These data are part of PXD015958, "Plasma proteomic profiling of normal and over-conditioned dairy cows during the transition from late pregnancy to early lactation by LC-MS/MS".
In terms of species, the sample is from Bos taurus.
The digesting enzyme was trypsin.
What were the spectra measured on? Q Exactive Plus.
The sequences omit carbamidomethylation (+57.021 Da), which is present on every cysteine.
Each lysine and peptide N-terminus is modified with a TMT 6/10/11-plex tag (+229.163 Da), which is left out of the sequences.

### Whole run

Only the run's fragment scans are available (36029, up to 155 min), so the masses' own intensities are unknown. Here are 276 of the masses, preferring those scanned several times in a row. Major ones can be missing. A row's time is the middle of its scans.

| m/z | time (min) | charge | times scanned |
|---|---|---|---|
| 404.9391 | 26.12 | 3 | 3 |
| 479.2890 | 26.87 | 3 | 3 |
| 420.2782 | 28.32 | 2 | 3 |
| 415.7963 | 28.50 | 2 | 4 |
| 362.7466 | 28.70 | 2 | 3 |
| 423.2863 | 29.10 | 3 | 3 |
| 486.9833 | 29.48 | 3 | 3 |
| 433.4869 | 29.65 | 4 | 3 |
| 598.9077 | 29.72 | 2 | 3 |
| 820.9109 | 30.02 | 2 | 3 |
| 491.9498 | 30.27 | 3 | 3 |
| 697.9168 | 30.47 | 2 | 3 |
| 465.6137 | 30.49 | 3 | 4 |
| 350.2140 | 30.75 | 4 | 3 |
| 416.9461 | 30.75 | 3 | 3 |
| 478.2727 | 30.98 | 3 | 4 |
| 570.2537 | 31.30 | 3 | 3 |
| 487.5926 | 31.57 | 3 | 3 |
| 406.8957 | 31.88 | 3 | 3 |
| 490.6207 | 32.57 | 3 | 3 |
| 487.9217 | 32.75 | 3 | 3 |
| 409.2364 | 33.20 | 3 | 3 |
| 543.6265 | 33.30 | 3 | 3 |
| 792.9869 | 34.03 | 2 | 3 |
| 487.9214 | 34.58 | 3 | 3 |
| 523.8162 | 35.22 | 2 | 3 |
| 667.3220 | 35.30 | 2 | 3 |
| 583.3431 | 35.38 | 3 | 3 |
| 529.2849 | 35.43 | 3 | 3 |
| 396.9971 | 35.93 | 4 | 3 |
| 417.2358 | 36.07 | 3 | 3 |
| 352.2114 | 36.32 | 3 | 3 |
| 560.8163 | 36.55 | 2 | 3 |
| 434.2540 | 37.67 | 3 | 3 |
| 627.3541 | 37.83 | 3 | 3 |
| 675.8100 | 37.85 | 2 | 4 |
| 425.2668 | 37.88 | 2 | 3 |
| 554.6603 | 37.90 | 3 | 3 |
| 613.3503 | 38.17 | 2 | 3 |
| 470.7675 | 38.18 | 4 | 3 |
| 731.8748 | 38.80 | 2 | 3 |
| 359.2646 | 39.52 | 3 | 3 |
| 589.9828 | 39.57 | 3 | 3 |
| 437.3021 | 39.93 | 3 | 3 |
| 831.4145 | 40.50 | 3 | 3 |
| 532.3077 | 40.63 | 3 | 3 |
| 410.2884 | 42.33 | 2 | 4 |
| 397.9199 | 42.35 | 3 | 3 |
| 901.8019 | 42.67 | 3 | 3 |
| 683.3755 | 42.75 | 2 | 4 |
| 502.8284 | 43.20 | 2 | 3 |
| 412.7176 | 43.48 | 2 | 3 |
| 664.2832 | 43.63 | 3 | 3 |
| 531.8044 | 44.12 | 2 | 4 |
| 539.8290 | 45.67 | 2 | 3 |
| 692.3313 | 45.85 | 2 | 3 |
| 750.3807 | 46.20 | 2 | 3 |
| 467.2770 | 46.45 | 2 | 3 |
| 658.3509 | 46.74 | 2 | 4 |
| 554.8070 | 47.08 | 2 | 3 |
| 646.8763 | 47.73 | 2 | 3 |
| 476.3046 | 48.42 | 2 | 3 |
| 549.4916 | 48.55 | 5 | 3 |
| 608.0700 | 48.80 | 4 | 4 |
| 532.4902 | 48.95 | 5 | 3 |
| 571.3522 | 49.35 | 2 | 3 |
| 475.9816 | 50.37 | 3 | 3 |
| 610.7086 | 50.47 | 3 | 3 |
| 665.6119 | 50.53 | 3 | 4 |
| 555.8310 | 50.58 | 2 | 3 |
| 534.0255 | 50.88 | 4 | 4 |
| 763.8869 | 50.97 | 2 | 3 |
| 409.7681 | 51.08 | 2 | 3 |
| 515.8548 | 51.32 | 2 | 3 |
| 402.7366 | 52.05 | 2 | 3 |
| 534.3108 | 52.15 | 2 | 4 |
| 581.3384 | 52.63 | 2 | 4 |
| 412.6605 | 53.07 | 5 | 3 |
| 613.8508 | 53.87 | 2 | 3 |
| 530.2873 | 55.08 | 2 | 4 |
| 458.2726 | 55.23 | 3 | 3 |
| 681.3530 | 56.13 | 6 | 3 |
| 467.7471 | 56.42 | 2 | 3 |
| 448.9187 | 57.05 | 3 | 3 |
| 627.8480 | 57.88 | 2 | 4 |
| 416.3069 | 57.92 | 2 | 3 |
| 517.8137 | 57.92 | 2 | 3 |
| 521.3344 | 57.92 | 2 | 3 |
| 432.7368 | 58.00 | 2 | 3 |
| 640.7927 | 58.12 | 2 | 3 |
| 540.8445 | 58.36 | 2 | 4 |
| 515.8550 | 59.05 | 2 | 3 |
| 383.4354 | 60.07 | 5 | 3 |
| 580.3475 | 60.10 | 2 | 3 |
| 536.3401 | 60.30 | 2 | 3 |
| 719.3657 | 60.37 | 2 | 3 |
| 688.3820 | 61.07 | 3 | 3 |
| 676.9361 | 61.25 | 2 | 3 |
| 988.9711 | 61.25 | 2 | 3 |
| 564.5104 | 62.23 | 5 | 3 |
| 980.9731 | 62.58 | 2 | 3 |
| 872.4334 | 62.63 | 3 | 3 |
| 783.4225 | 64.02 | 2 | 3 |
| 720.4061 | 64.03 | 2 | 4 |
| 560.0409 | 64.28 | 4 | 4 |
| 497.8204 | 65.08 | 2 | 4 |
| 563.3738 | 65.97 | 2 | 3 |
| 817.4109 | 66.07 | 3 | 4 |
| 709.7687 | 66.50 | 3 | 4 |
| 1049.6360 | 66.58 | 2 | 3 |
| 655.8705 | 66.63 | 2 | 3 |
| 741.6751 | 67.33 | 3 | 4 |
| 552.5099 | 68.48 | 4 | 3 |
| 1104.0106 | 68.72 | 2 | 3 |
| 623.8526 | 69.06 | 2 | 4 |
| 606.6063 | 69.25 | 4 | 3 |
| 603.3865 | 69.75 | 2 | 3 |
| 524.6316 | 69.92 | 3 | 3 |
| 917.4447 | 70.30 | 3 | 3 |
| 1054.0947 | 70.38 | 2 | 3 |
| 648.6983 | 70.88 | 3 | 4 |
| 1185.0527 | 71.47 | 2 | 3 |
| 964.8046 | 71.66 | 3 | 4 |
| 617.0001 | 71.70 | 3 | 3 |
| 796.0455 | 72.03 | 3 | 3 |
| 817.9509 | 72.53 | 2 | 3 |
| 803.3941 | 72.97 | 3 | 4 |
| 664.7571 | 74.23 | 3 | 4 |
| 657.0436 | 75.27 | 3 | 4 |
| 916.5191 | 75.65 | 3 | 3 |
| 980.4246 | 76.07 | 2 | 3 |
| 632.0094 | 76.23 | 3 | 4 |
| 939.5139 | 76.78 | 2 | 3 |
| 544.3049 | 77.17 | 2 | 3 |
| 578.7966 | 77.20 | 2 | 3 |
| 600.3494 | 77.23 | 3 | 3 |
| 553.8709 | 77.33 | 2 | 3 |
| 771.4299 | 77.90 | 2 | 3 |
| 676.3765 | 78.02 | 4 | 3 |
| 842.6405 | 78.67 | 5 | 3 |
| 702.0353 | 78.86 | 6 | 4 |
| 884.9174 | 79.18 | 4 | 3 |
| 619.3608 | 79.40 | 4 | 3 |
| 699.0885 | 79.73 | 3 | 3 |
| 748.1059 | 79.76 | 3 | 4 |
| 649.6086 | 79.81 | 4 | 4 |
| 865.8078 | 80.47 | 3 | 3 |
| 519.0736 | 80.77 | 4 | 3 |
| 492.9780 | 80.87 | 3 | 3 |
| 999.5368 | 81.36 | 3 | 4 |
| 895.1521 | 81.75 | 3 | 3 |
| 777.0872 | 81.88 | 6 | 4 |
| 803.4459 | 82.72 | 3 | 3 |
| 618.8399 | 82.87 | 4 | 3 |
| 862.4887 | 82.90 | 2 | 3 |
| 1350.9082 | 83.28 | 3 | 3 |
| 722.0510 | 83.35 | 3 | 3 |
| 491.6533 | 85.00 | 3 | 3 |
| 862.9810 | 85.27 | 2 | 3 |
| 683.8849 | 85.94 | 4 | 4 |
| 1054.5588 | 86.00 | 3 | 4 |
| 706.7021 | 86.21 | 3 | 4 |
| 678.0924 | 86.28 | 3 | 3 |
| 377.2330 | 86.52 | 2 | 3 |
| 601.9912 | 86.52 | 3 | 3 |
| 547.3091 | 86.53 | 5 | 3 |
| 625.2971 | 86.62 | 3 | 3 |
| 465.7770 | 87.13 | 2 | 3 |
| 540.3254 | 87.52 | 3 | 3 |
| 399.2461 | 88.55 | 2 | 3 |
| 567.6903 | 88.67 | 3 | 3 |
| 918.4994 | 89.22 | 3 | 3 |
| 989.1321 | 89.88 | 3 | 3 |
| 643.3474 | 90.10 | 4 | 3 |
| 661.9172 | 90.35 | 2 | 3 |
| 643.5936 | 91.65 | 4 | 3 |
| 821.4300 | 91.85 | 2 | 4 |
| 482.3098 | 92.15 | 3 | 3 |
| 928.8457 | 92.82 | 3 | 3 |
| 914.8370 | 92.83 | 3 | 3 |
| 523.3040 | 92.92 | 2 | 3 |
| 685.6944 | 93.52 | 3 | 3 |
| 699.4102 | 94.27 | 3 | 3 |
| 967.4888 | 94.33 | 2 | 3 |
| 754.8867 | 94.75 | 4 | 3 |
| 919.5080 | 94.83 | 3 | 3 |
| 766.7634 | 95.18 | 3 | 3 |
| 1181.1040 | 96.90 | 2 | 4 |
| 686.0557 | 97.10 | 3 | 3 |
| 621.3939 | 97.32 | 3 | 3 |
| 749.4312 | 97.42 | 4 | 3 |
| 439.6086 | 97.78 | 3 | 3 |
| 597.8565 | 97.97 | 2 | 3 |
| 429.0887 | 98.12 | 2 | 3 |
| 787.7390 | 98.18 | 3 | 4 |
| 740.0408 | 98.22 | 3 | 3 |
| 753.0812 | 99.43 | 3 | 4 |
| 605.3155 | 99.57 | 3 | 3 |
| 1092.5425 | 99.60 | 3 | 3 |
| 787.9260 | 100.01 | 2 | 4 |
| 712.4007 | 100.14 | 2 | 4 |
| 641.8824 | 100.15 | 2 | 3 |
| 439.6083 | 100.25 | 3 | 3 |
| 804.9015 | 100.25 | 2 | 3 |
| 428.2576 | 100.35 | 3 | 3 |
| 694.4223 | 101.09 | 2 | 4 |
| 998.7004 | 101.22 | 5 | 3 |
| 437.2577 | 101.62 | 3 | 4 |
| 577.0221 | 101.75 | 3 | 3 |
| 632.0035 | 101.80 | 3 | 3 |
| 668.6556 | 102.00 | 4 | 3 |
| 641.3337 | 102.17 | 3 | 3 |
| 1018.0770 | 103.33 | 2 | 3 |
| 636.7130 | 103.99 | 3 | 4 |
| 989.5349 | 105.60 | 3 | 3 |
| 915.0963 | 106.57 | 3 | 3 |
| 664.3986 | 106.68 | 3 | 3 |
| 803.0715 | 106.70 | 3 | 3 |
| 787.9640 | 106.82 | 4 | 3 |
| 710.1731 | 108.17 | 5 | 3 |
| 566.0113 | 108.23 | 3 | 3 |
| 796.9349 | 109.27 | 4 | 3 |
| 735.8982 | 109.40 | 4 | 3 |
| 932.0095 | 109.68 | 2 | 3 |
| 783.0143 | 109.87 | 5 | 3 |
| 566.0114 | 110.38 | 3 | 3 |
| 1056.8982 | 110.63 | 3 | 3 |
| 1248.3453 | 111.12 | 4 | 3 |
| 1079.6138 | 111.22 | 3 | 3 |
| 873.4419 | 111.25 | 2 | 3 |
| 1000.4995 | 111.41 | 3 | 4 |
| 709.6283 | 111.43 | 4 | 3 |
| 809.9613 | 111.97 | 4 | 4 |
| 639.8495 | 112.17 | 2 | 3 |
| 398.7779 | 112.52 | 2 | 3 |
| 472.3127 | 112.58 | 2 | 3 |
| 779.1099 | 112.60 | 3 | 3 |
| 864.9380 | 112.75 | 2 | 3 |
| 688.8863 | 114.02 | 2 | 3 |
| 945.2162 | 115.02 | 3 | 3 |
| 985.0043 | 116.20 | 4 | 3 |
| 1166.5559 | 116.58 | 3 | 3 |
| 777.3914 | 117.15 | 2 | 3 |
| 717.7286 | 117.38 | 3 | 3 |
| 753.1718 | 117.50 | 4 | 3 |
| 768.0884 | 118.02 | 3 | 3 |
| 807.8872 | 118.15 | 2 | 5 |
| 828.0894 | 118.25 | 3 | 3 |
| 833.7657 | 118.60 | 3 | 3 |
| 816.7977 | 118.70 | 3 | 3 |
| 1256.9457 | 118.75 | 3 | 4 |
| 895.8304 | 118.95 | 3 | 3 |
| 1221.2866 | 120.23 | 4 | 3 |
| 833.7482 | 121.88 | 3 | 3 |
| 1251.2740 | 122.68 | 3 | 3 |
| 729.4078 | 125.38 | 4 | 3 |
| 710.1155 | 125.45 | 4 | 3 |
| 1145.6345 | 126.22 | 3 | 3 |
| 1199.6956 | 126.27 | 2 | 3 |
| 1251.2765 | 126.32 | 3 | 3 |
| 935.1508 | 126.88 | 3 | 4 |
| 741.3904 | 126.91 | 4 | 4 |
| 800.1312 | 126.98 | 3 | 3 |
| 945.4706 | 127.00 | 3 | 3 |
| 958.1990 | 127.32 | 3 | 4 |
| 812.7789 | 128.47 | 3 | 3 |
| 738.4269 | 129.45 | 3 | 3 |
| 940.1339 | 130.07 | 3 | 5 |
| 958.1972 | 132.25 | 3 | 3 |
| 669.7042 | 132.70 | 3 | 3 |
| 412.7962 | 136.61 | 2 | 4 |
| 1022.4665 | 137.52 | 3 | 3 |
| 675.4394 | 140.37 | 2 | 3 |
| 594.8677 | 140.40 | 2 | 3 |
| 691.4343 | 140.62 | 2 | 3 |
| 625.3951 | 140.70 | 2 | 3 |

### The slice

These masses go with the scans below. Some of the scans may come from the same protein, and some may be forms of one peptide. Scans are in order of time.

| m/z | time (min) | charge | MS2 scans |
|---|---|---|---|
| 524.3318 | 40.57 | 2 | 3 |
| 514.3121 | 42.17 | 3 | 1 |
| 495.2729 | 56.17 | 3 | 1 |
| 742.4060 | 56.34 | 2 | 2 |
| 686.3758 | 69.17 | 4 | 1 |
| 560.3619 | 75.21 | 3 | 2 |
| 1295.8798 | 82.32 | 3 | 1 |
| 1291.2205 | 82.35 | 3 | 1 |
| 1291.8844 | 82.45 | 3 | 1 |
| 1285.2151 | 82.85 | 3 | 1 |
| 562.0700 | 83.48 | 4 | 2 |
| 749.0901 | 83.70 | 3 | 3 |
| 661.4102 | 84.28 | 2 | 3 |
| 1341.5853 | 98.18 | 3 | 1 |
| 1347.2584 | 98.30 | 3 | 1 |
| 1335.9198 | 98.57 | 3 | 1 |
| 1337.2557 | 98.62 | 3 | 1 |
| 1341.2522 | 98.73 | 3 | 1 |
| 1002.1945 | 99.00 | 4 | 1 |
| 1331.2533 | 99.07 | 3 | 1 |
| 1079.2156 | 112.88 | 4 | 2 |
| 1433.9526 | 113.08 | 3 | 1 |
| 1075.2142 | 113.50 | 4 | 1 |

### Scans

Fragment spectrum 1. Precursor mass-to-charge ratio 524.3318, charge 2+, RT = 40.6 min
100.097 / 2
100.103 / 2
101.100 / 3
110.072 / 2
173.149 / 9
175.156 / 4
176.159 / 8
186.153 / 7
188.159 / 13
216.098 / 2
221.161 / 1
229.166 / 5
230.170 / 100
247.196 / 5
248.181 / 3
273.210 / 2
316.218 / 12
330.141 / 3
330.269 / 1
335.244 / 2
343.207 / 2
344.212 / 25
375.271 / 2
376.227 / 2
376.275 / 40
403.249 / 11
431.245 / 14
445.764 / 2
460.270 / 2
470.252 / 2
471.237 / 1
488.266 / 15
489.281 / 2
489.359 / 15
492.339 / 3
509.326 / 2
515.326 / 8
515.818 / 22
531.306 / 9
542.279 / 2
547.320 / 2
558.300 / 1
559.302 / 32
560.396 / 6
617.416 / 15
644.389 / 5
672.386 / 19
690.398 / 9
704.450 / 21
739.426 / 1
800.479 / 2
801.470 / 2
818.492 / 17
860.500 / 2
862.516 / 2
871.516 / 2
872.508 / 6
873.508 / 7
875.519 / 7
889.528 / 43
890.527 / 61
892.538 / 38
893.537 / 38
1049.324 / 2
Matched peaks: none
Best match: unknown

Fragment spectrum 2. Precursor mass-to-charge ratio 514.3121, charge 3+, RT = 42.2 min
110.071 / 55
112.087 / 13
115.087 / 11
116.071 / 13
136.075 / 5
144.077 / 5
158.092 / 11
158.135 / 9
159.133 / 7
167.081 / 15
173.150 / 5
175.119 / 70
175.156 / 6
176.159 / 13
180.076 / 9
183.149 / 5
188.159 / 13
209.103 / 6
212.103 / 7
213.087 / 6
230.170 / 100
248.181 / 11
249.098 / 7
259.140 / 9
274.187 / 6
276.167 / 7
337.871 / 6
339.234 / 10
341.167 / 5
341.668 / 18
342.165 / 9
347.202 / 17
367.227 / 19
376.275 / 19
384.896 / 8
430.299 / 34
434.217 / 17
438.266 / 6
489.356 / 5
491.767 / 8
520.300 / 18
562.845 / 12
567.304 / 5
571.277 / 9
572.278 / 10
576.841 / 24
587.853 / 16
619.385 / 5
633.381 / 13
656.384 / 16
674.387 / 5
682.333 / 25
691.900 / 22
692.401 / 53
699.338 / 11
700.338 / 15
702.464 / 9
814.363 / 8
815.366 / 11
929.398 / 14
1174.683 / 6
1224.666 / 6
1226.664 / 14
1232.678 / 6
Matched peaks:
175.119,y1
276.167,y2
430.299,y5^2+
1174.683,y8
587.853,y8^2+
367.227,b1
438.266,b2
567.304,b3
682.333,b4
341.668,b4^2+
520.300,b5^2+
576.841,b6^2+
633.381,b7^2+
158.092,y1-NH3
259.140,y2-NH3
339.234,a1
110.071,imm H
112.087,imm R-NH3
230.170,whole tag
Best match: HAEDKLITR, firm
Protein: Alpha-1-acid glycoprotein (ORM1, Q3SZR3)

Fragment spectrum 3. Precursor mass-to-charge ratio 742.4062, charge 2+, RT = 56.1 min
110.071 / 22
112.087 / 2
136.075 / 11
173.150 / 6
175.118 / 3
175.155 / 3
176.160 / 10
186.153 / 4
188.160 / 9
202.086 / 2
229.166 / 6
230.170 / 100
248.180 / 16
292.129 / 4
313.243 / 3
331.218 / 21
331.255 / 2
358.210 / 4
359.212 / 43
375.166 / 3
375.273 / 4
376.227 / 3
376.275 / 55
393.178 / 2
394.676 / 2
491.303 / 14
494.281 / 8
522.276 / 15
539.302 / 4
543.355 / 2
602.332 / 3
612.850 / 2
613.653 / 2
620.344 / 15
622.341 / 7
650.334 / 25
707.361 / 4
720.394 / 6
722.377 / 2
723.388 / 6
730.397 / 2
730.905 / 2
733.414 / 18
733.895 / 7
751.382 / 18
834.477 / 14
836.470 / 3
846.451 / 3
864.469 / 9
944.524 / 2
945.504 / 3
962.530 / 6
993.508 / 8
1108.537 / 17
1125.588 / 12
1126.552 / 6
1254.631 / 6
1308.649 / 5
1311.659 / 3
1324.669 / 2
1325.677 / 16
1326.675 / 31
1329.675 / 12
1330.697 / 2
Matched peaks:
376.275,y1
491.303,y2
620.344,y3
834.477,y5
962.530,y6
1125.588,y7
359.212,b1
522.276,b2
650.334,b3
751.382,b4
864.469,b5
993.508,b6
1108.537,b7
602.332,y3-H2O
358.210,y4-H2O^2+
944.524,y6-H2O
945.504,y6-NH3
846.451,b5-H2O
331.218,a1
494.281,a2
622.341,a3
723.388,a4
836.470,a5
733.895,precursor-NH3^2+
292.129,YQ internal
375.166,YQT-H2O internal
393.178,YQT internal
136.075,imm Y
230.170,whole tag
Best match: EYQTIEDK, firm
Protein: Alpha-1-acid glycoprotein (ORM1, Q3SZR3)

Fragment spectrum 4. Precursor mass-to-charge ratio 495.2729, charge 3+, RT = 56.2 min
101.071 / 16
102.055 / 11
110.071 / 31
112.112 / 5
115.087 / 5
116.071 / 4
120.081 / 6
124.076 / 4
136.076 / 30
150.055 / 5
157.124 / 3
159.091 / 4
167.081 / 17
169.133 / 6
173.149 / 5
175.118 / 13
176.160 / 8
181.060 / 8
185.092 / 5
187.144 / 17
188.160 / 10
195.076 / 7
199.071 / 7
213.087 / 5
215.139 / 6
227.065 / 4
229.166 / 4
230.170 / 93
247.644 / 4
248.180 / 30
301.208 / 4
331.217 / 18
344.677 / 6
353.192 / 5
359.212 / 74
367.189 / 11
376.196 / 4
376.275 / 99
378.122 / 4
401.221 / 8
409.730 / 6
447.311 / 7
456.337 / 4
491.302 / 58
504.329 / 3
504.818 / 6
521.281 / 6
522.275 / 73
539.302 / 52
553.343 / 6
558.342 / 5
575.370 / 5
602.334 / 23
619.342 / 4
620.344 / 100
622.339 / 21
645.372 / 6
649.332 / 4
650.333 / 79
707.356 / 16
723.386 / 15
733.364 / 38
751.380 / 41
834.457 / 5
Same neutral mass as scan 3, at another charge and at about the same time. The peaks in common include that scan's b1, b2, b3, b4, y1, y2 and y3.
Matched peaks:
376.275,y1
491.302,y2
620.344,y3
359.212,b1
522.275,b2
650.333,b3
751.380,b4
602.334,y3-H2O
733.364,b4-H2O
331.217,a1
622.339,a3
723.386,a4
187.144,TI-CO internal
215.139,TI internal
101.071,imm Q
102.055,imm E
136.076,imm Y
230.170,whole tag
Best match: EYQTIEDK, firm
Protein: Alpha-1-acid glycoprotein (ORM1, Q3SZR3)

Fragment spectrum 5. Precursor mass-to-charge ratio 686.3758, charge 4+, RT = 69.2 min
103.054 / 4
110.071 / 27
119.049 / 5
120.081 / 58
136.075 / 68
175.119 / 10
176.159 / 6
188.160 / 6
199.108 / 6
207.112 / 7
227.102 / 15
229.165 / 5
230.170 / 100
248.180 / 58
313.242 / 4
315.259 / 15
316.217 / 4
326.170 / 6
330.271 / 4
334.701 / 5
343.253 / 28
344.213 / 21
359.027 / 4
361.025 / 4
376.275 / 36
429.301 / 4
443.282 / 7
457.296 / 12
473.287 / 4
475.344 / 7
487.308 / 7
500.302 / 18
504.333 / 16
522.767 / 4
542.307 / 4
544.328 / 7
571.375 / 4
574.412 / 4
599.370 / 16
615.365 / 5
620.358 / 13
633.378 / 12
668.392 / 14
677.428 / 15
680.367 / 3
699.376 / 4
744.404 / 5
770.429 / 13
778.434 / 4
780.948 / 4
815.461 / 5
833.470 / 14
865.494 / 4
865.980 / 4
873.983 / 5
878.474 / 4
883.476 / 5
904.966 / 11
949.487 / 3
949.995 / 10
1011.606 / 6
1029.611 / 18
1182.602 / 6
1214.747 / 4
Matched peaks: none
Best match: unknown

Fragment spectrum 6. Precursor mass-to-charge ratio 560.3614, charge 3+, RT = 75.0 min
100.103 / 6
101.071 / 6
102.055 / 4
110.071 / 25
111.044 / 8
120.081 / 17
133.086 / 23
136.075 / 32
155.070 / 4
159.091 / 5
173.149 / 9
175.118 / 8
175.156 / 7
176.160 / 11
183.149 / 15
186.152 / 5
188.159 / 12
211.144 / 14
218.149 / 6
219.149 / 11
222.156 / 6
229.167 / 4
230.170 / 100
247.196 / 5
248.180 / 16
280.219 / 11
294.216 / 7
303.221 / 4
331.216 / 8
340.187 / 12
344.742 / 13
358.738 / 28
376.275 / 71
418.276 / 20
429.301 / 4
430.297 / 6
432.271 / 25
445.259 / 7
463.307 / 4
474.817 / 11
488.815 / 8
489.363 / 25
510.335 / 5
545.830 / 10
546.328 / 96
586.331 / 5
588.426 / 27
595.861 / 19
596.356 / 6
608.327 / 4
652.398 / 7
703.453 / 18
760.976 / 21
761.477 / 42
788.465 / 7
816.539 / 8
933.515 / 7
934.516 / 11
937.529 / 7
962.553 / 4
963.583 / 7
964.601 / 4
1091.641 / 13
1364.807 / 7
Matched peaks:
376.275,y1
489.363,y2
588.426,y3
703.453,y4
816.539,y5
294.216,b1^2+
358.738,b2^2+
432.271,b3^2+
488.815,b4^2+
1091.641,b5
546.328,b5^2+
595.861,b6^2+
652.398,b7^2+
102.055,imm E
120.081,imm F
230.170,whole tag
Best match: KEFLDVIK, firm
Protein: Alpha-1-acid glycoprotein (ORM1, Q3SZR3)

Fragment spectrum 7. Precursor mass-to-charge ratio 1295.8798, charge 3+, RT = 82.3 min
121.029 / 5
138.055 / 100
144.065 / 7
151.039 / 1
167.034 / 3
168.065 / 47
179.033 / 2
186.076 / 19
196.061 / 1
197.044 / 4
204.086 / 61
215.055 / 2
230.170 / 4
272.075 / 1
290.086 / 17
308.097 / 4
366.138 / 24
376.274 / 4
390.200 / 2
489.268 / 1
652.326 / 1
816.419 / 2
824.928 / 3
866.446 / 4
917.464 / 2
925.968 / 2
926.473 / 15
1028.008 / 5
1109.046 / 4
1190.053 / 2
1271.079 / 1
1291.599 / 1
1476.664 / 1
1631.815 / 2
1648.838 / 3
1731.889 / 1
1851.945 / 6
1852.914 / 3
Matched peaks:
376.274,y1
390.200,b1
489.268,b2
652.326,b3
138.055,oxonium HexNAc fragment
144.065,oxonium HexNAc fragment
168.065,oxonium HexNAc-2H2O
186.076,oxonium HexNAc-H2O
204.086,oxonium HexNAc
290.086,oxonium NeuGc-H2O
308.097,oxonium NeuGc
366.138,oxonium HexHexNAc
824.928,Y0^2+
926.473,Y1^2+
1028.008,Y2^2+
1109.046,Y3^2+
1190.053,Y4^2+
1271.079,Y5^2+
1648.838,Y0
1851.945,Y1
230.170,whole tag
Best match: CVYN[+2236.7623]CSFIK, good
Protein: Alpha-1-acid glycoprotein (ORM1, Q3SZR3)

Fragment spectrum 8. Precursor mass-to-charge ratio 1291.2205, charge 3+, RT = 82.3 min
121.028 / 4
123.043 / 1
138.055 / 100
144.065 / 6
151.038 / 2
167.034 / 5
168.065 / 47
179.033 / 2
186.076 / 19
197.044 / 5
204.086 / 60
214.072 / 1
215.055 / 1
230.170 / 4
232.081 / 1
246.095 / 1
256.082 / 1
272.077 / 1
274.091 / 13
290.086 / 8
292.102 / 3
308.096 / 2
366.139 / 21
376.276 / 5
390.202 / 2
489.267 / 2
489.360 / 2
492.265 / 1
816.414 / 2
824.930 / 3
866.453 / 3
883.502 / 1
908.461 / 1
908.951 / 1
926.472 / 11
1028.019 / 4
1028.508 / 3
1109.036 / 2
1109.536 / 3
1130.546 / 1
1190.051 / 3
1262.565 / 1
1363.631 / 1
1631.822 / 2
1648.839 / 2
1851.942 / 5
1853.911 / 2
Matched peaks:
376.276,y1
489.360,y2
883.502,y5
390.202,b1
489.267,b2
866.453,y5-NH3
138.055,oxonium HexNAc fragment
144.065,oxonium HexNAc fragment
168.065,oxonium HexNAc-2H2O
186.076,oxonium HexNAc-H2O
204.086,oxonium HexNAc
274.091,oxonium NeuAc-H2O
290.086,oxonium NeuGc-H2O
292.102,oxonium NeuAc
308.096,oxonium NeuGc
366.139,oxonium HexHexNAc
824.930,Y0^2+
926.472,Y1^2+
1028.019,Y2^2+
1109.036,Y3^2+
1190.051,Y4^2+
1648.839,Y0
1851.942,Y1
230.170,whole tag
1109.536,Y3^2+ 13C
Best match: CVYN[+2220.7674]CSFIK isolated at M+2, good
Protein: Alpha-1-acid glycoprotein (ORM1, Q3SZR3)

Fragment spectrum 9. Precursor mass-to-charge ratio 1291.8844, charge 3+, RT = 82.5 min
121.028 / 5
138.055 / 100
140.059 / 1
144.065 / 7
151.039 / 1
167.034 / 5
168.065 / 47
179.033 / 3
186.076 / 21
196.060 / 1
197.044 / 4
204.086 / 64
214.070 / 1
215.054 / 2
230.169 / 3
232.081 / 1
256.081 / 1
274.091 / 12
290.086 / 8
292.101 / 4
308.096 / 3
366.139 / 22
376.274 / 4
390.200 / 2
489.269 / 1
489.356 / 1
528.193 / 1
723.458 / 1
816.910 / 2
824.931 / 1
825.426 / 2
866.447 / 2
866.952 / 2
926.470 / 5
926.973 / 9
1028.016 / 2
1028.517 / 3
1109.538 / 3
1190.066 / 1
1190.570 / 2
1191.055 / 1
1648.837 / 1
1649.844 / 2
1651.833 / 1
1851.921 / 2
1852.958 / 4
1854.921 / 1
Matched peaks:
376.274,y1
489.356,y2
723.458,y4
390.200,b1
489.269,b2
138.055,oxonium HexNAc fragment
144.065,oxonium HexNAc fragment
168.065,oxonium HexNAc-2H2O
186.076,oxonium HexNAc-H2O
204.086,oxonium HexNAc
366.139,oxonium HexHexNAc
528.193,oxonium Hex2HexNAc
824.931,Y0^2+
926.470,Y1^2+
1028.016,Y2^2+
1190.066,Y4^2+
1851.921,Y1
230.169,whole tag
825.426,Y0^2+ 13C
926.973,Y1^2+ 13C
1028.517,Y2^2+ 13C
1190.570,Y4^2+ 13C
Best match: CVYNCSFIK, glycosylated (about 2223 Da of glycan, composition uncertain), taking the precursor as the M+2 isotope peak, good
Protein: Alpha-1-acid glycoprotein (ORM1, Q3SZR3)

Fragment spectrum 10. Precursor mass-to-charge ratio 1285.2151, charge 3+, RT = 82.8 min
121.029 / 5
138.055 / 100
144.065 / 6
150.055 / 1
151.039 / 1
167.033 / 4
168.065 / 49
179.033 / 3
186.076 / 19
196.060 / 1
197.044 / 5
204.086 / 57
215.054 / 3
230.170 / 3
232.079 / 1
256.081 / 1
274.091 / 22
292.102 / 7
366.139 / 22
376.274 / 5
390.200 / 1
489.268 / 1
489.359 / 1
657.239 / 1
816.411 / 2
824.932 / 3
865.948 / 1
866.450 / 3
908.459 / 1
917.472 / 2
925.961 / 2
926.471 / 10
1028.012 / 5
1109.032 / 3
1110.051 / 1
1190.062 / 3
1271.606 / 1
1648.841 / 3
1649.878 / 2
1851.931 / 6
Matched peaks:
376.274,y1
489.359,y2
390.200,b1
489.268,b2
866.450,y5-NH3
138.055,oxonium HexNAc fragment
144.065,oxonium HexNAc fragment
168.065,oxonium HexNAc-2H2O
186.076,oxonium HexNAc-H2O
204.086,oxonium HexNAc
274.091,oxonium NeuAc-H2O
292.102,oxonium NeuAc
366.139,oxonium HexHexNAc
657.239,oxonium HexHexNAcNeuAc
824.932,Y0^2+
926.471,Y1^2+
1028.012,Y2^2+
1109.032,Y3^2+
1190.062,Y4^2+
1648.841,Y0
1851.931,Y1
230.170,whole tag
Best match: CVYN[+2204.7724]CSFIK, good
Protein: Alpha-1-acid glycoprotein (ORM1, Q3SZR3)

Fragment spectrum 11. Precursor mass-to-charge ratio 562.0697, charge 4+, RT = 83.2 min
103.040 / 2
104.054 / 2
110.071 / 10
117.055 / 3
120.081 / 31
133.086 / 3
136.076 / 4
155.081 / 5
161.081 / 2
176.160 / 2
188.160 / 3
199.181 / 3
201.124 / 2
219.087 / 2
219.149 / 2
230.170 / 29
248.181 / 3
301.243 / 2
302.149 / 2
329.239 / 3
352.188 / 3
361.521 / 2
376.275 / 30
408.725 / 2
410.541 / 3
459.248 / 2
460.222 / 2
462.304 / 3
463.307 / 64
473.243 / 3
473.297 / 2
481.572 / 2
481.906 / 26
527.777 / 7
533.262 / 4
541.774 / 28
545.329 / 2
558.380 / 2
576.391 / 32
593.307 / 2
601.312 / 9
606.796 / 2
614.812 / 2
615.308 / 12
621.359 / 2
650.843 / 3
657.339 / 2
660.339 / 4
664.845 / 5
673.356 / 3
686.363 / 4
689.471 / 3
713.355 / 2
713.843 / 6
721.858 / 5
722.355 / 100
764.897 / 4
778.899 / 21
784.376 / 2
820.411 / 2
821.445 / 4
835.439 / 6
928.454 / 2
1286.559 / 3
Matched peaks:
376.275,y1
463.307,y2
576.391,y3
689.471,y4
329.239,b1
660.339,b4
408.725,b5^2+
473.243,b6^2+
541.774,b7^2+
361.521,b7^3+
615.308,b8^2+
410.541,b8^3+
664.845,b9^2+
722.355,b10^2+
481.906,b10^3+
778.899,b11^2+
835.439,b12^2+
558.380,y3-H2O
928.454,b6-NH3
533.262,b7-NH3^2+
606.796,b8-NH3^2+
713.355,b10-H2O^2+
713.843,b10-NH3^2+
301.243,a1
201.124,LS internal
110.071,imm H
120.081,imm F
230.170,whole tag
Best match: VESDREHFVDLLLSK, firm
Protein: Alpha-1-acid glycoprotein (ORM1, Q3SZR3)

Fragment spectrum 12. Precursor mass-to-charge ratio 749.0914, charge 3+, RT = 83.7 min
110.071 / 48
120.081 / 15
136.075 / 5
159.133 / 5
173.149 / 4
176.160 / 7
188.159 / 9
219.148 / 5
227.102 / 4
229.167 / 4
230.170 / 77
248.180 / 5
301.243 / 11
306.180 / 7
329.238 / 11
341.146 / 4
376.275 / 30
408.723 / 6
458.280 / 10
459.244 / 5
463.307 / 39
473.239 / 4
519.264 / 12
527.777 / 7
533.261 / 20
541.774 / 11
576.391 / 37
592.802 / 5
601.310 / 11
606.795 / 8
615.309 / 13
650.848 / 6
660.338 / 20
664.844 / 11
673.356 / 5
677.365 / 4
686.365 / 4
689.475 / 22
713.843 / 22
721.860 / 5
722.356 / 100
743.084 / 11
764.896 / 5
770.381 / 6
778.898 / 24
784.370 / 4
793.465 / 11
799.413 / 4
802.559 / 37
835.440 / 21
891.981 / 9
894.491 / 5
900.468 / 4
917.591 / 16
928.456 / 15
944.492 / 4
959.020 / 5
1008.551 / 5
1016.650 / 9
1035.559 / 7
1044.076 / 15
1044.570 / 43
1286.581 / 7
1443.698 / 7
Same neutral mass as scan 11, at another charge and at about the same time. The peaks in common include that scan's b9^2+, b10^2+, b11^2+, b12^2+, y1, y2, y3 and y4.
Matched peaks:
376.275,y1
463.307,y2
576.391,y3
689.475,y4
802.559,y5
917.591,y6
1016.650,y7
793.465,y11^2+
894.491,y13^2+
959.020,y14^2+
329.238,b1
458.280,b2
660.338,b4
408.723,b5^2+
541.774,b7^2+
615.309,b8^2+
664.844,b9^2+
1443.698,b10
722.356,b10^2+
778.898,b11^2+
835.440,b12^2+
891.981,b13^2+
799.413,b5-NH3
928.456,b6-NH3
533.261,b7-NH3^2+
606.795,b8-NH3^2+
713.843,b10-NH3^2+
770.381,b11-NH3^2+
301.243,a1
743.084,precursor-H2O^3+
110.071,imm H
120.081,imm F
230.170,whole tag
Best match: VESDREHFVDLLLSK, firm
Protein: Alpha-1-acid glycoprotein (ORM1, Q3SZR3)

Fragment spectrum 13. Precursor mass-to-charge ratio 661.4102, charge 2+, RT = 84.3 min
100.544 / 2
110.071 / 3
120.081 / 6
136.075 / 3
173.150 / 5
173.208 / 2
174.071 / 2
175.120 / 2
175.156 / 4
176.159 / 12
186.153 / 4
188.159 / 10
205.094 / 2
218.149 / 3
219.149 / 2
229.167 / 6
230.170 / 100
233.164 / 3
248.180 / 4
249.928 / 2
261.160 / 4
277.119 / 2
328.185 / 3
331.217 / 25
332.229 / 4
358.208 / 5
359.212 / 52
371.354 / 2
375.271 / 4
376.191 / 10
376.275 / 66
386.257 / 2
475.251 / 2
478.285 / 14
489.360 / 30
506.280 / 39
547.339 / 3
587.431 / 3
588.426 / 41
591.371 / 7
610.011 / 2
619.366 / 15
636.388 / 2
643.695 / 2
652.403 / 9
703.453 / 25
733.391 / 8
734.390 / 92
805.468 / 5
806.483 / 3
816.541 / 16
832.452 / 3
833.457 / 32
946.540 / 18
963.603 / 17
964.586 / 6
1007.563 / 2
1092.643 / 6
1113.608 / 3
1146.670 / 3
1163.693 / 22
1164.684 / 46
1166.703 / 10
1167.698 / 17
Relative to scan 6, this peptide measures about 357.26 Da lighter. Recurring here: that scan's y1, y2, y3, y4 and y5. Moved by the same mass: scan 6's b5 to 734.390 (b4 here).
Matched peaks:
376.275,y1
489.360,y2
588.426,y3
703.453,y4
816.541,y5
963.603,y6
359.212,b1
506.280,b2
619.366,b3
734.390,b4
833.457,b5
946.540,b6
331.217,a1
478.285,a2
591.371,a3
805.468,a5
652.403,precursor-H2O^2+
233.164,FL-CO internal
261.160,FL internal
328.185,LDV internal
475.251,FLDV internal
120.081,imm F
230.170,whole tag
Best match: EFLDVIK, firm
Protein: Alpha-1-acid glycoprotein (ORM1, Q3SZR3)

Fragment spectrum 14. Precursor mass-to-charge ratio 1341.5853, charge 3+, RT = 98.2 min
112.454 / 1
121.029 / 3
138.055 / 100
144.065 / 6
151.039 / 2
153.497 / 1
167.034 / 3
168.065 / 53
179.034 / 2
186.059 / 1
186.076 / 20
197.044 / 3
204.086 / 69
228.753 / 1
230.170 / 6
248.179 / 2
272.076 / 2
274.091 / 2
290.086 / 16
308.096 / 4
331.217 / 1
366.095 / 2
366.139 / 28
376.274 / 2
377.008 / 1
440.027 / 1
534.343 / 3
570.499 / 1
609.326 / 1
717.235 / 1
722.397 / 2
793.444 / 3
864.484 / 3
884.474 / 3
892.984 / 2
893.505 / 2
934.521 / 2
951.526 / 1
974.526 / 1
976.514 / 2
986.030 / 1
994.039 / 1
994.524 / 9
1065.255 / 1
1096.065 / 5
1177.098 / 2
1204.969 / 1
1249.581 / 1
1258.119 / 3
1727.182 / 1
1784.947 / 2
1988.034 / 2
Matched peaks:
376.274,y1
534.343,y3
331.217,b1
609.326,b3
793.444,b5
864.484,b6
974.526,y7-H2O
138.055,oxonium HexNAc fragment
144.065,oxonium HexNAc fragment
168.065,oxonium HexNAc-2H2O
186.076,oxonium HexNAc-H2O
204.086,oxonium HexNAc
290.086,oxonium NeuGc-H2O
308.096,oxonium NeuGc
366.139,oxonium HexHexNAc
892.984,Y0^2+
994.524,Y1^2+
1096.065,Y2^2+
1177.098,Y3^2+
1258.119,Y4^2+
1988.034,Y1
230.170,whole tag
Best match: TFMLAASWN[+2236.7623]GTK isolated at M+1, good
Protein: Alpha-1-acid glycoprotein (ORM1, Q3SZR3)

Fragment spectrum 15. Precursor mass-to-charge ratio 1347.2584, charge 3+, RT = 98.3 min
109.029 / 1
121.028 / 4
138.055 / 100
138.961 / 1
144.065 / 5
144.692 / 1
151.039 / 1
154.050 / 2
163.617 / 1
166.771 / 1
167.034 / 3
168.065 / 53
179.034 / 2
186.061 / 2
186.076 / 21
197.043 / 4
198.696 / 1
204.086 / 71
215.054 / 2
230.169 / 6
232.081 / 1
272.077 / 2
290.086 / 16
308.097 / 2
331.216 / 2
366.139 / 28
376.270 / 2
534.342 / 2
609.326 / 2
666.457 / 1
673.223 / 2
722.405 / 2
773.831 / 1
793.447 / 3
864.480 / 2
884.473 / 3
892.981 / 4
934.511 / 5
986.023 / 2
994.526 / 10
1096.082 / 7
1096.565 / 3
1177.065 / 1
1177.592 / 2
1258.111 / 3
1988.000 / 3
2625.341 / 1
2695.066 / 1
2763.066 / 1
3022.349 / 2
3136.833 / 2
Matched peaks:
376.270,y1
534.342,y3
331.216,b1
609.326,b3
722.405,b4
793.447,b5
864.480,b6
138.055,oxonium HexNAc fragment
144.065,oxonium HexNAc fragment
168.065,oxonium HexNAc-2H2O
186.076,oxonium HexNAc-H2O
204.086,oxonium HexNAc
290.086,oxonium NeuGc-H2O
308.097,oxonium NeuGc
366.139,oxonium HexHexNAc
892.981,Y0^2+
994.526,Y1^2+
1258.111,Y4^2+
230.169,whole tag
Best match: TFMLAASWN[+2253.7776]GTK isolated at M+1, good
Protein: Alpha-1-acid glycoprotein (ORM1, Q3SZR3)

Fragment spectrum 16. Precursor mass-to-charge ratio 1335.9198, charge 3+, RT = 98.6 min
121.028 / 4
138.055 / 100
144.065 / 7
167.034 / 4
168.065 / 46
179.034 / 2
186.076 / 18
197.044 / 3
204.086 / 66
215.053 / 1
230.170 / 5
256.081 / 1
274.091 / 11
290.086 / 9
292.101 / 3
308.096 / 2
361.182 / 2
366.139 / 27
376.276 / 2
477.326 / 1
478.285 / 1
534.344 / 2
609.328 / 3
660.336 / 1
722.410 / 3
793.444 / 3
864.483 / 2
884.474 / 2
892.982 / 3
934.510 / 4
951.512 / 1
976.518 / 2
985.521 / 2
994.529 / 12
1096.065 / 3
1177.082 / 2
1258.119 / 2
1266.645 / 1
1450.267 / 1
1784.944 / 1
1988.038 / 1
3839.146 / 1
Matched peaks:
376.276,y1
477.326,y2
534.344,y3
478.285,b2
609.328,b3
722.410,b4
793.444,b5
864.483,b6
951.512,b7
138.055,oxonium HexNAc fragment
144.065,oxonium HexNAc fragment
168.065,oxonium HexNAc-2H2O
186.076,oxonium HexNAc-H2O
204.086,oxonium HexNAc
274.091,oxonium NeuAc-H2O
290.086,oxonium NeuGc-H2O
292.101,oxonium NeuAc
308.096,oxonium NeuGc
366.139,oxonium HexHexNAc
892.982,Y0^2+
994.529,Y1^2+
1096.065,Y2^2+
1177.082,Y3^2+
1258.119,Y4^2+
1988.038,Y1
230.170,whole tag
Best match: TFMLAASWN[+2220.7674]GTK, good
Protein: Alpha-1-acid glycoprotein (ORM1, Q3SZR3)

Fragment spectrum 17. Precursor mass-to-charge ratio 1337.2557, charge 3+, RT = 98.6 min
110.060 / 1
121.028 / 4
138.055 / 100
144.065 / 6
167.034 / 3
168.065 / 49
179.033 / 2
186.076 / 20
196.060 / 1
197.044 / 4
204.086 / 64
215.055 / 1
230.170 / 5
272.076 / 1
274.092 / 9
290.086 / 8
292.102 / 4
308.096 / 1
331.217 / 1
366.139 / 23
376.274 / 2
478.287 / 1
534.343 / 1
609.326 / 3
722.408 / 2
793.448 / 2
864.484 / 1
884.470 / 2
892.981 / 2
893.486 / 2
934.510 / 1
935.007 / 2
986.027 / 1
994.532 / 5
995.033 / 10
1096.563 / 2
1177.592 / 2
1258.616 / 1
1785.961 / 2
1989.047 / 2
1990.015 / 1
Matched peaks: none
Best match: unidentified

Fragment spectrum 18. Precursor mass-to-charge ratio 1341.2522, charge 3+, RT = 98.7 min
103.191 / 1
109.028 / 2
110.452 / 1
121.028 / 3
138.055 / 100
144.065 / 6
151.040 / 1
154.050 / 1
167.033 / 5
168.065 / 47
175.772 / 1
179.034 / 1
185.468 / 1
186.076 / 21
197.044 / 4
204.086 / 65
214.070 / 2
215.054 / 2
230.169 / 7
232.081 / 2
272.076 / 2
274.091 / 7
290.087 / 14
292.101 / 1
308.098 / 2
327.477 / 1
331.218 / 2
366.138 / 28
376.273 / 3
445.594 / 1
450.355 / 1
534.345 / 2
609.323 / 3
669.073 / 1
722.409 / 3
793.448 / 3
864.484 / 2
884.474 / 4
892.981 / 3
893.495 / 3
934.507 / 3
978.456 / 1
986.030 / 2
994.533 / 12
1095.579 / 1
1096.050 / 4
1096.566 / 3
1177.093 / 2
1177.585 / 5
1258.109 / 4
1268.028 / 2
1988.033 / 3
Matched peaks:
376.273,y1
534.345,y3
331.218,b1
609.323,b3
722.409,b4
793.448,b5
864.484,b6
138.055,oxonium HexNAc fragment
144.065,oxonium HexNAc fragment
168.065,oxonium HexNAc-2H2O
186.076,oxonium HexNAc-H2O
204.086,oxonium HexNAc
290.087,oxonium NeuGc-H2O
308.098,oxonium NeuGc
366.138,oxonium HexHexNAc
892.981,Y0^2+
994.533,Y1^2+
1177.093,Y3^2+
1258.109,Y4^2+
1988.033,Y1
230.169,whole tag
1177.585,Y3^2+ 13C
Best match: TFMLAASWNGTK, glycosylated (about 2237 Da of glycan, composition uncertain), good
Protein: Alpha-1-acid glycoprotein (ORM1, Q3SZR3)

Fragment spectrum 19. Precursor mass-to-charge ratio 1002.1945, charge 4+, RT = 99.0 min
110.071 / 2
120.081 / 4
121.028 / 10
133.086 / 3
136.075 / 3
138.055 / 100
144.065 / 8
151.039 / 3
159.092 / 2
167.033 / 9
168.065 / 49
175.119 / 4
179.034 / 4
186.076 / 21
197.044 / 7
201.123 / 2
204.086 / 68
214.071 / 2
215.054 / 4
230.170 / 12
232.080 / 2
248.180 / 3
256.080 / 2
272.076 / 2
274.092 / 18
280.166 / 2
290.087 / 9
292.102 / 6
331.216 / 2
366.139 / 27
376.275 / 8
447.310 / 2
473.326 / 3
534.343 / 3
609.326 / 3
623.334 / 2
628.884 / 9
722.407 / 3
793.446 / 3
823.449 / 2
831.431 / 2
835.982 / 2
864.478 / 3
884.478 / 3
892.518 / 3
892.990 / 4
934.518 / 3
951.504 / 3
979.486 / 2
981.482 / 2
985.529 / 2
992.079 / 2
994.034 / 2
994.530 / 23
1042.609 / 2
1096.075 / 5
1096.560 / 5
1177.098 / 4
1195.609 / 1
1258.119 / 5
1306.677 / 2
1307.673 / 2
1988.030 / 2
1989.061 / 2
Matched peaks:
376.275,y1
534.343,y3
1307.673,y10
331.216,b1
609.326,b3
722.407,b4
793.446,b5
864.478,b6
951.504,b7
138.055,oxonium HexNAc fragment
144.065,oxonium HexNAc fragment
168.065,oxonium HexNAc-2H2O
186.076,oxonium HexNAc-H2O
204.086,oxonium HexNAc
274.092,oxonium NeuAc-H2O
290.087,oxonium NeuGc-H2O
292.102,oxonium NeuAc
366.139,oxonium HexHexNAc
892.990,Y0^2+
994.530,Y1^2+
1096.075,Y2^2+
1177.098,Y3^2+
1258.119,Y4^2+
1988.030,Y1
120.081,imm F
159.092,imm W
230.170,whole tag
Best match: TFMLAASWN[+2220.7674]GTK, good
Protein: Alpha-1-acid glycoprotein (ORM1, Q3SZR3)

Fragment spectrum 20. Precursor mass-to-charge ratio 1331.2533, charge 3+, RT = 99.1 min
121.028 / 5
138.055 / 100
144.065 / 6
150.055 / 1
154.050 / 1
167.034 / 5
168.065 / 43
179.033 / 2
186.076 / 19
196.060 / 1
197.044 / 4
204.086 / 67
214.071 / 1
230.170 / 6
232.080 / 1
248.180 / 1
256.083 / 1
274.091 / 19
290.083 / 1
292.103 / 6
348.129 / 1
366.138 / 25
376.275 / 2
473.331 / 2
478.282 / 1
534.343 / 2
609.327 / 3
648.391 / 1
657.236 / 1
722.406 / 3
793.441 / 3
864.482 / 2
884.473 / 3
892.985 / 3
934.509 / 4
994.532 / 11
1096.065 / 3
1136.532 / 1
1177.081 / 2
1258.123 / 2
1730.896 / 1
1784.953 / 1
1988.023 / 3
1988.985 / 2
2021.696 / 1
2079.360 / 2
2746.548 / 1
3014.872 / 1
Matched peaks:
376.275,y1
534.343,y3
648.391,y4
478.282,b2
609.327,b3
722.406,b4
793.441,b5
864.482,b6
138.055,oxonium HexNAc fragment
144.065,oxonium HexNAc fragment
168.065,oxonium HexNAc-2H2O
186.076,oxonium HexNAc-H2O
204.086,oxonium HexNAc
274.091,oxonium NeuAc-H2O
292.103,oxonium NeuAc
366.138,oxonium HexHexNAc
657.236,oxonium HexHexNAcNeuAc
892.985,Y0^2+
994.532,Y1^2+
1096.065,Y2^2+
1177.081,Y3^2+
1258.123,Y4^2+
1784.953,Y0
1988.023,Y1
230.170,whole tag
Best match: TFMLAASWN[+2204.7724]GTK isolated at M+2, good
Protein: Alpha-1-acid glycoprotein (ORM1, Q3SZR3)

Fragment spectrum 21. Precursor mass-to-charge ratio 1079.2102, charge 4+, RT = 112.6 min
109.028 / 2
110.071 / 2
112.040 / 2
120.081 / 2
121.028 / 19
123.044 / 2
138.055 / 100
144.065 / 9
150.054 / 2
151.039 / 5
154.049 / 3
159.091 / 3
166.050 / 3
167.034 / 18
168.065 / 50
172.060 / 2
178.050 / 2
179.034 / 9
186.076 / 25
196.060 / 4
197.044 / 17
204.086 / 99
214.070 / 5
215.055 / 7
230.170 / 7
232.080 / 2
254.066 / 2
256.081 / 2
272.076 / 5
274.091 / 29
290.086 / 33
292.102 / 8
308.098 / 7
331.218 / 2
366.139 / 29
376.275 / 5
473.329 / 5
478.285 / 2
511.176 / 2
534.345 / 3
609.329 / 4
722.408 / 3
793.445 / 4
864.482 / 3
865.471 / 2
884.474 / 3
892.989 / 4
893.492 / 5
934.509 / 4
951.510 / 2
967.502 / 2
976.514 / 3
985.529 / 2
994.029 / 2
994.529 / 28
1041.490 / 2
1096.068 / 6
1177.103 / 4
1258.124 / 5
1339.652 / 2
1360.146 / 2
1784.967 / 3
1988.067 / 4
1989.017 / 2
Matched peaks:
376.275,y1
534.345,y3
331.218,b1
478.285,b2
609.329,b3
722.408,b4
793.445,b5
864.482,b6
951.510,b7
138.055,oxonium HexNAc fragment
144.065,oxonium HexNAc fragment
168.065,oxonium HexNAc-2H2O
186.076,oxonium HexNAc-H2O
204.086,oxonium HexNAc
274.091,oxonium NeuAc-H2O
290.086,oxonium NeuGc-H2O
292.102,oxonium NeuAc
308.098,oxonium NeuGc
366.139,oxonium HexHexNAc
892.989,Y0^2+
994.529,Y1^2+
1096.068,Y2^2+
1177.103,Y3^2+
1258.124,Y4^2+
1784.967,Y0
1988.067,Y1
120.081,imm F
159.091,imm W
230.170,whole tag
893.492,Y0^2+ 13C
Best match: TFMLAASWN[+2527.8577]GTK isolated at M+1, good
Protein: Alpha-1-acid glycoprotein (ORM1, Q3SZR3)

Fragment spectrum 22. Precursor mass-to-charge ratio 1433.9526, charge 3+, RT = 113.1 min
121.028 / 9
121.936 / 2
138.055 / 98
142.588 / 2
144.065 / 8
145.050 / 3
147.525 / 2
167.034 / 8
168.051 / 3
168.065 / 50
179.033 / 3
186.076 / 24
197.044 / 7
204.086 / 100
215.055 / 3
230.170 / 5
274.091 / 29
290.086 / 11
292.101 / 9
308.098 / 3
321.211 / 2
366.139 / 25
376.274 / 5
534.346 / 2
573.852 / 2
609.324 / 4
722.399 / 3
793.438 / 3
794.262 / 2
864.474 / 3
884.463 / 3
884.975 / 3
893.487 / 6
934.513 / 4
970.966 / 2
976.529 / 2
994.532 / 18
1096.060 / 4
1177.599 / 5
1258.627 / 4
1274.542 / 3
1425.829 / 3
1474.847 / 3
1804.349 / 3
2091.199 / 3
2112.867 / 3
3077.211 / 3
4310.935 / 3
Matched peaks:
376.274,y1
534.346,y3
609.324,b3
722.399,b4
793.438,b5
864.474,b6
138.055,oxonium HexNAc fragment
144.065,oxonium HexNAc fragment
168.065,oxonium HexNAc-2H2O
186.076,oxonium HexNAc-H2O
204.086,oxonium HexNAc
366.139,oxonium HexHexNAc
994.532,Y1^2+
1096.060,Y2^2+
230.170,whole tag
Best match: TFMLAASWNGTK carrying about 2515 Da of N-glycan of unsettled composition, good
Protein: Alpha-1-acid glycoprotein (ORM1, Q3SZR3)

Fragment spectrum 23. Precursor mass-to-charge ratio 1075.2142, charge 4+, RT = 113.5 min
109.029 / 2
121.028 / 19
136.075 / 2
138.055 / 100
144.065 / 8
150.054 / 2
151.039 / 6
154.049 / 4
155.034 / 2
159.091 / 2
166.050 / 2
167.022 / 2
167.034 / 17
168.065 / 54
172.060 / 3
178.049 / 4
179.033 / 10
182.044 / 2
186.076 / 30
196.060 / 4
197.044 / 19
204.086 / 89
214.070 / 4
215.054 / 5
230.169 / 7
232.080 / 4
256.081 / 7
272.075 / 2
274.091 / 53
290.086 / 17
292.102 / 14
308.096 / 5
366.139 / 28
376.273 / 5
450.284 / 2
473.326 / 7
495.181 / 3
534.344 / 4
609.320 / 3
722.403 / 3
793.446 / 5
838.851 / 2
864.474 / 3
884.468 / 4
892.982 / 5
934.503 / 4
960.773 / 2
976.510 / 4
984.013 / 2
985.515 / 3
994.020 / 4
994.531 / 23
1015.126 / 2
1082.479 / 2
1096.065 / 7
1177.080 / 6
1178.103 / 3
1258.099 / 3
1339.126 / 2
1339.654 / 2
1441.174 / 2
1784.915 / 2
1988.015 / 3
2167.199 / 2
Matched peaks:
376.273,y1
534.344,y3
609.320,b3
722.403,b4
793.446,b5
864.474,b6
450.284,a2
138.055,oxonium HexNAc fragment
144.065,oxonium HexNAc fragment
168.065,oxonium HexNAc-2H2O
186.076,oxonium HexNAc-H2O
204.086,oxonium HexNAc
274.091,oxonium NeuAc-H2O
290.086,oxonium NeuGc-H2O
292.102,oxonium NeuAc
308.096,oxonium NeuGc
366.139,oxonium HexHexNAc
892.982,Y0^2+
994.531,Y1^2+
1096.065,Y2^2+
1177.080,Y3^2+
1339.126,Y5^2+
159.091,imm W
230.169,whole tag
Best match: TFMLAASWN[+2511.8628]GTK isolated at M+1, good
Protein: Alpha-1-acid glycoprotein (ORM1, Q3SZR3)

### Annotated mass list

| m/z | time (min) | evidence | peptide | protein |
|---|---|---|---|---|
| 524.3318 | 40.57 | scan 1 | no label | - |
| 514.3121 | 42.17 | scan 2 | HAEDKLITR | ORM1 |
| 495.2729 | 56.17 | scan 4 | EYQTIEDK | ORM1 |
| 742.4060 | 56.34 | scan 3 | EYQTIEDK | ORM1 |
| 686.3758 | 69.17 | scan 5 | no label | - |
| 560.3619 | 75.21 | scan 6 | KEFLDVIK | ORM1 |
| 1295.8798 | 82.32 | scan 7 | CVYN[+2236.7623]CSFIK | ORM1 |
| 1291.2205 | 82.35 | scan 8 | CVYN[+2220.7674]CSFIK isolated at M+2 | ORM1 |
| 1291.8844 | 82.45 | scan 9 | CVYNCSFIK plus an N-glycan near 2223 Da; its composition is open, taking the precursor as the M+2 isotope peak | ORM1 |
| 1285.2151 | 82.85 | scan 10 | CVYN[+2204.7724]CSFIK | ORM1 |
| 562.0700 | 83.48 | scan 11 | VESDREHFVDLLLSK | ORM1 |
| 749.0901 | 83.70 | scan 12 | VESDREHFVDLLLSK | ORM1 |
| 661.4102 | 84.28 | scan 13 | EFLDVIK | ORM1 |
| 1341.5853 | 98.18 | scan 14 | TFMLAASWN[+2236.7623]GTK isolated at M+1 | ORM1 |
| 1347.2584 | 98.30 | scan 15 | TFMLAASWN[+2253.7776]GTK isolated at M+1 | ORM1 |
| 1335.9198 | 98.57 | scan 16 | TFMLAASWN[+2220.7674]GTK | ORM1 |
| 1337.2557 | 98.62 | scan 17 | no label | - |
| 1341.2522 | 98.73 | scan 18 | TFMLAASWNGTK, glycosylated (about 2237 Da of glycan, composition uncertain) | ORM1 |
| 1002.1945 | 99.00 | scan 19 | TFMLAASWN[+2220.7674]GTK | ORM1 |
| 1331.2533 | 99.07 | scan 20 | TFMLAASWN[+2204.7724]GTK isolated at M+2 | ORM1 |
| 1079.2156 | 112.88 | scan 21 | TFMLAASWN[+2527.8577]GTK isolated at M+1 | ORM1 |
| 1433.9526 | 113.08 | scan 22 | TFMLAASWNGTK carrying about 2515 Da of N-glycan of unsettled composition | ORM1 |
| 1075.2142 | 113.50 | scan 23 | TFMLAASWN[+2511.8628]GTK isolated at M+1 | ORM1 |

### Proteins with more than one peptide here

- Scans 2, 3, 4, 6, 7, 8, 9, 10, 11, 12, 13, 14, 15, 16, 18, 19, 20, 21, 22 and 23: 7 peptides of Alpha-1-acid glycoprotein (ORM1, Q3SZR3). These scans cover residues 74-99, 110-124, 128-139 and 158-165 of its 202 residues.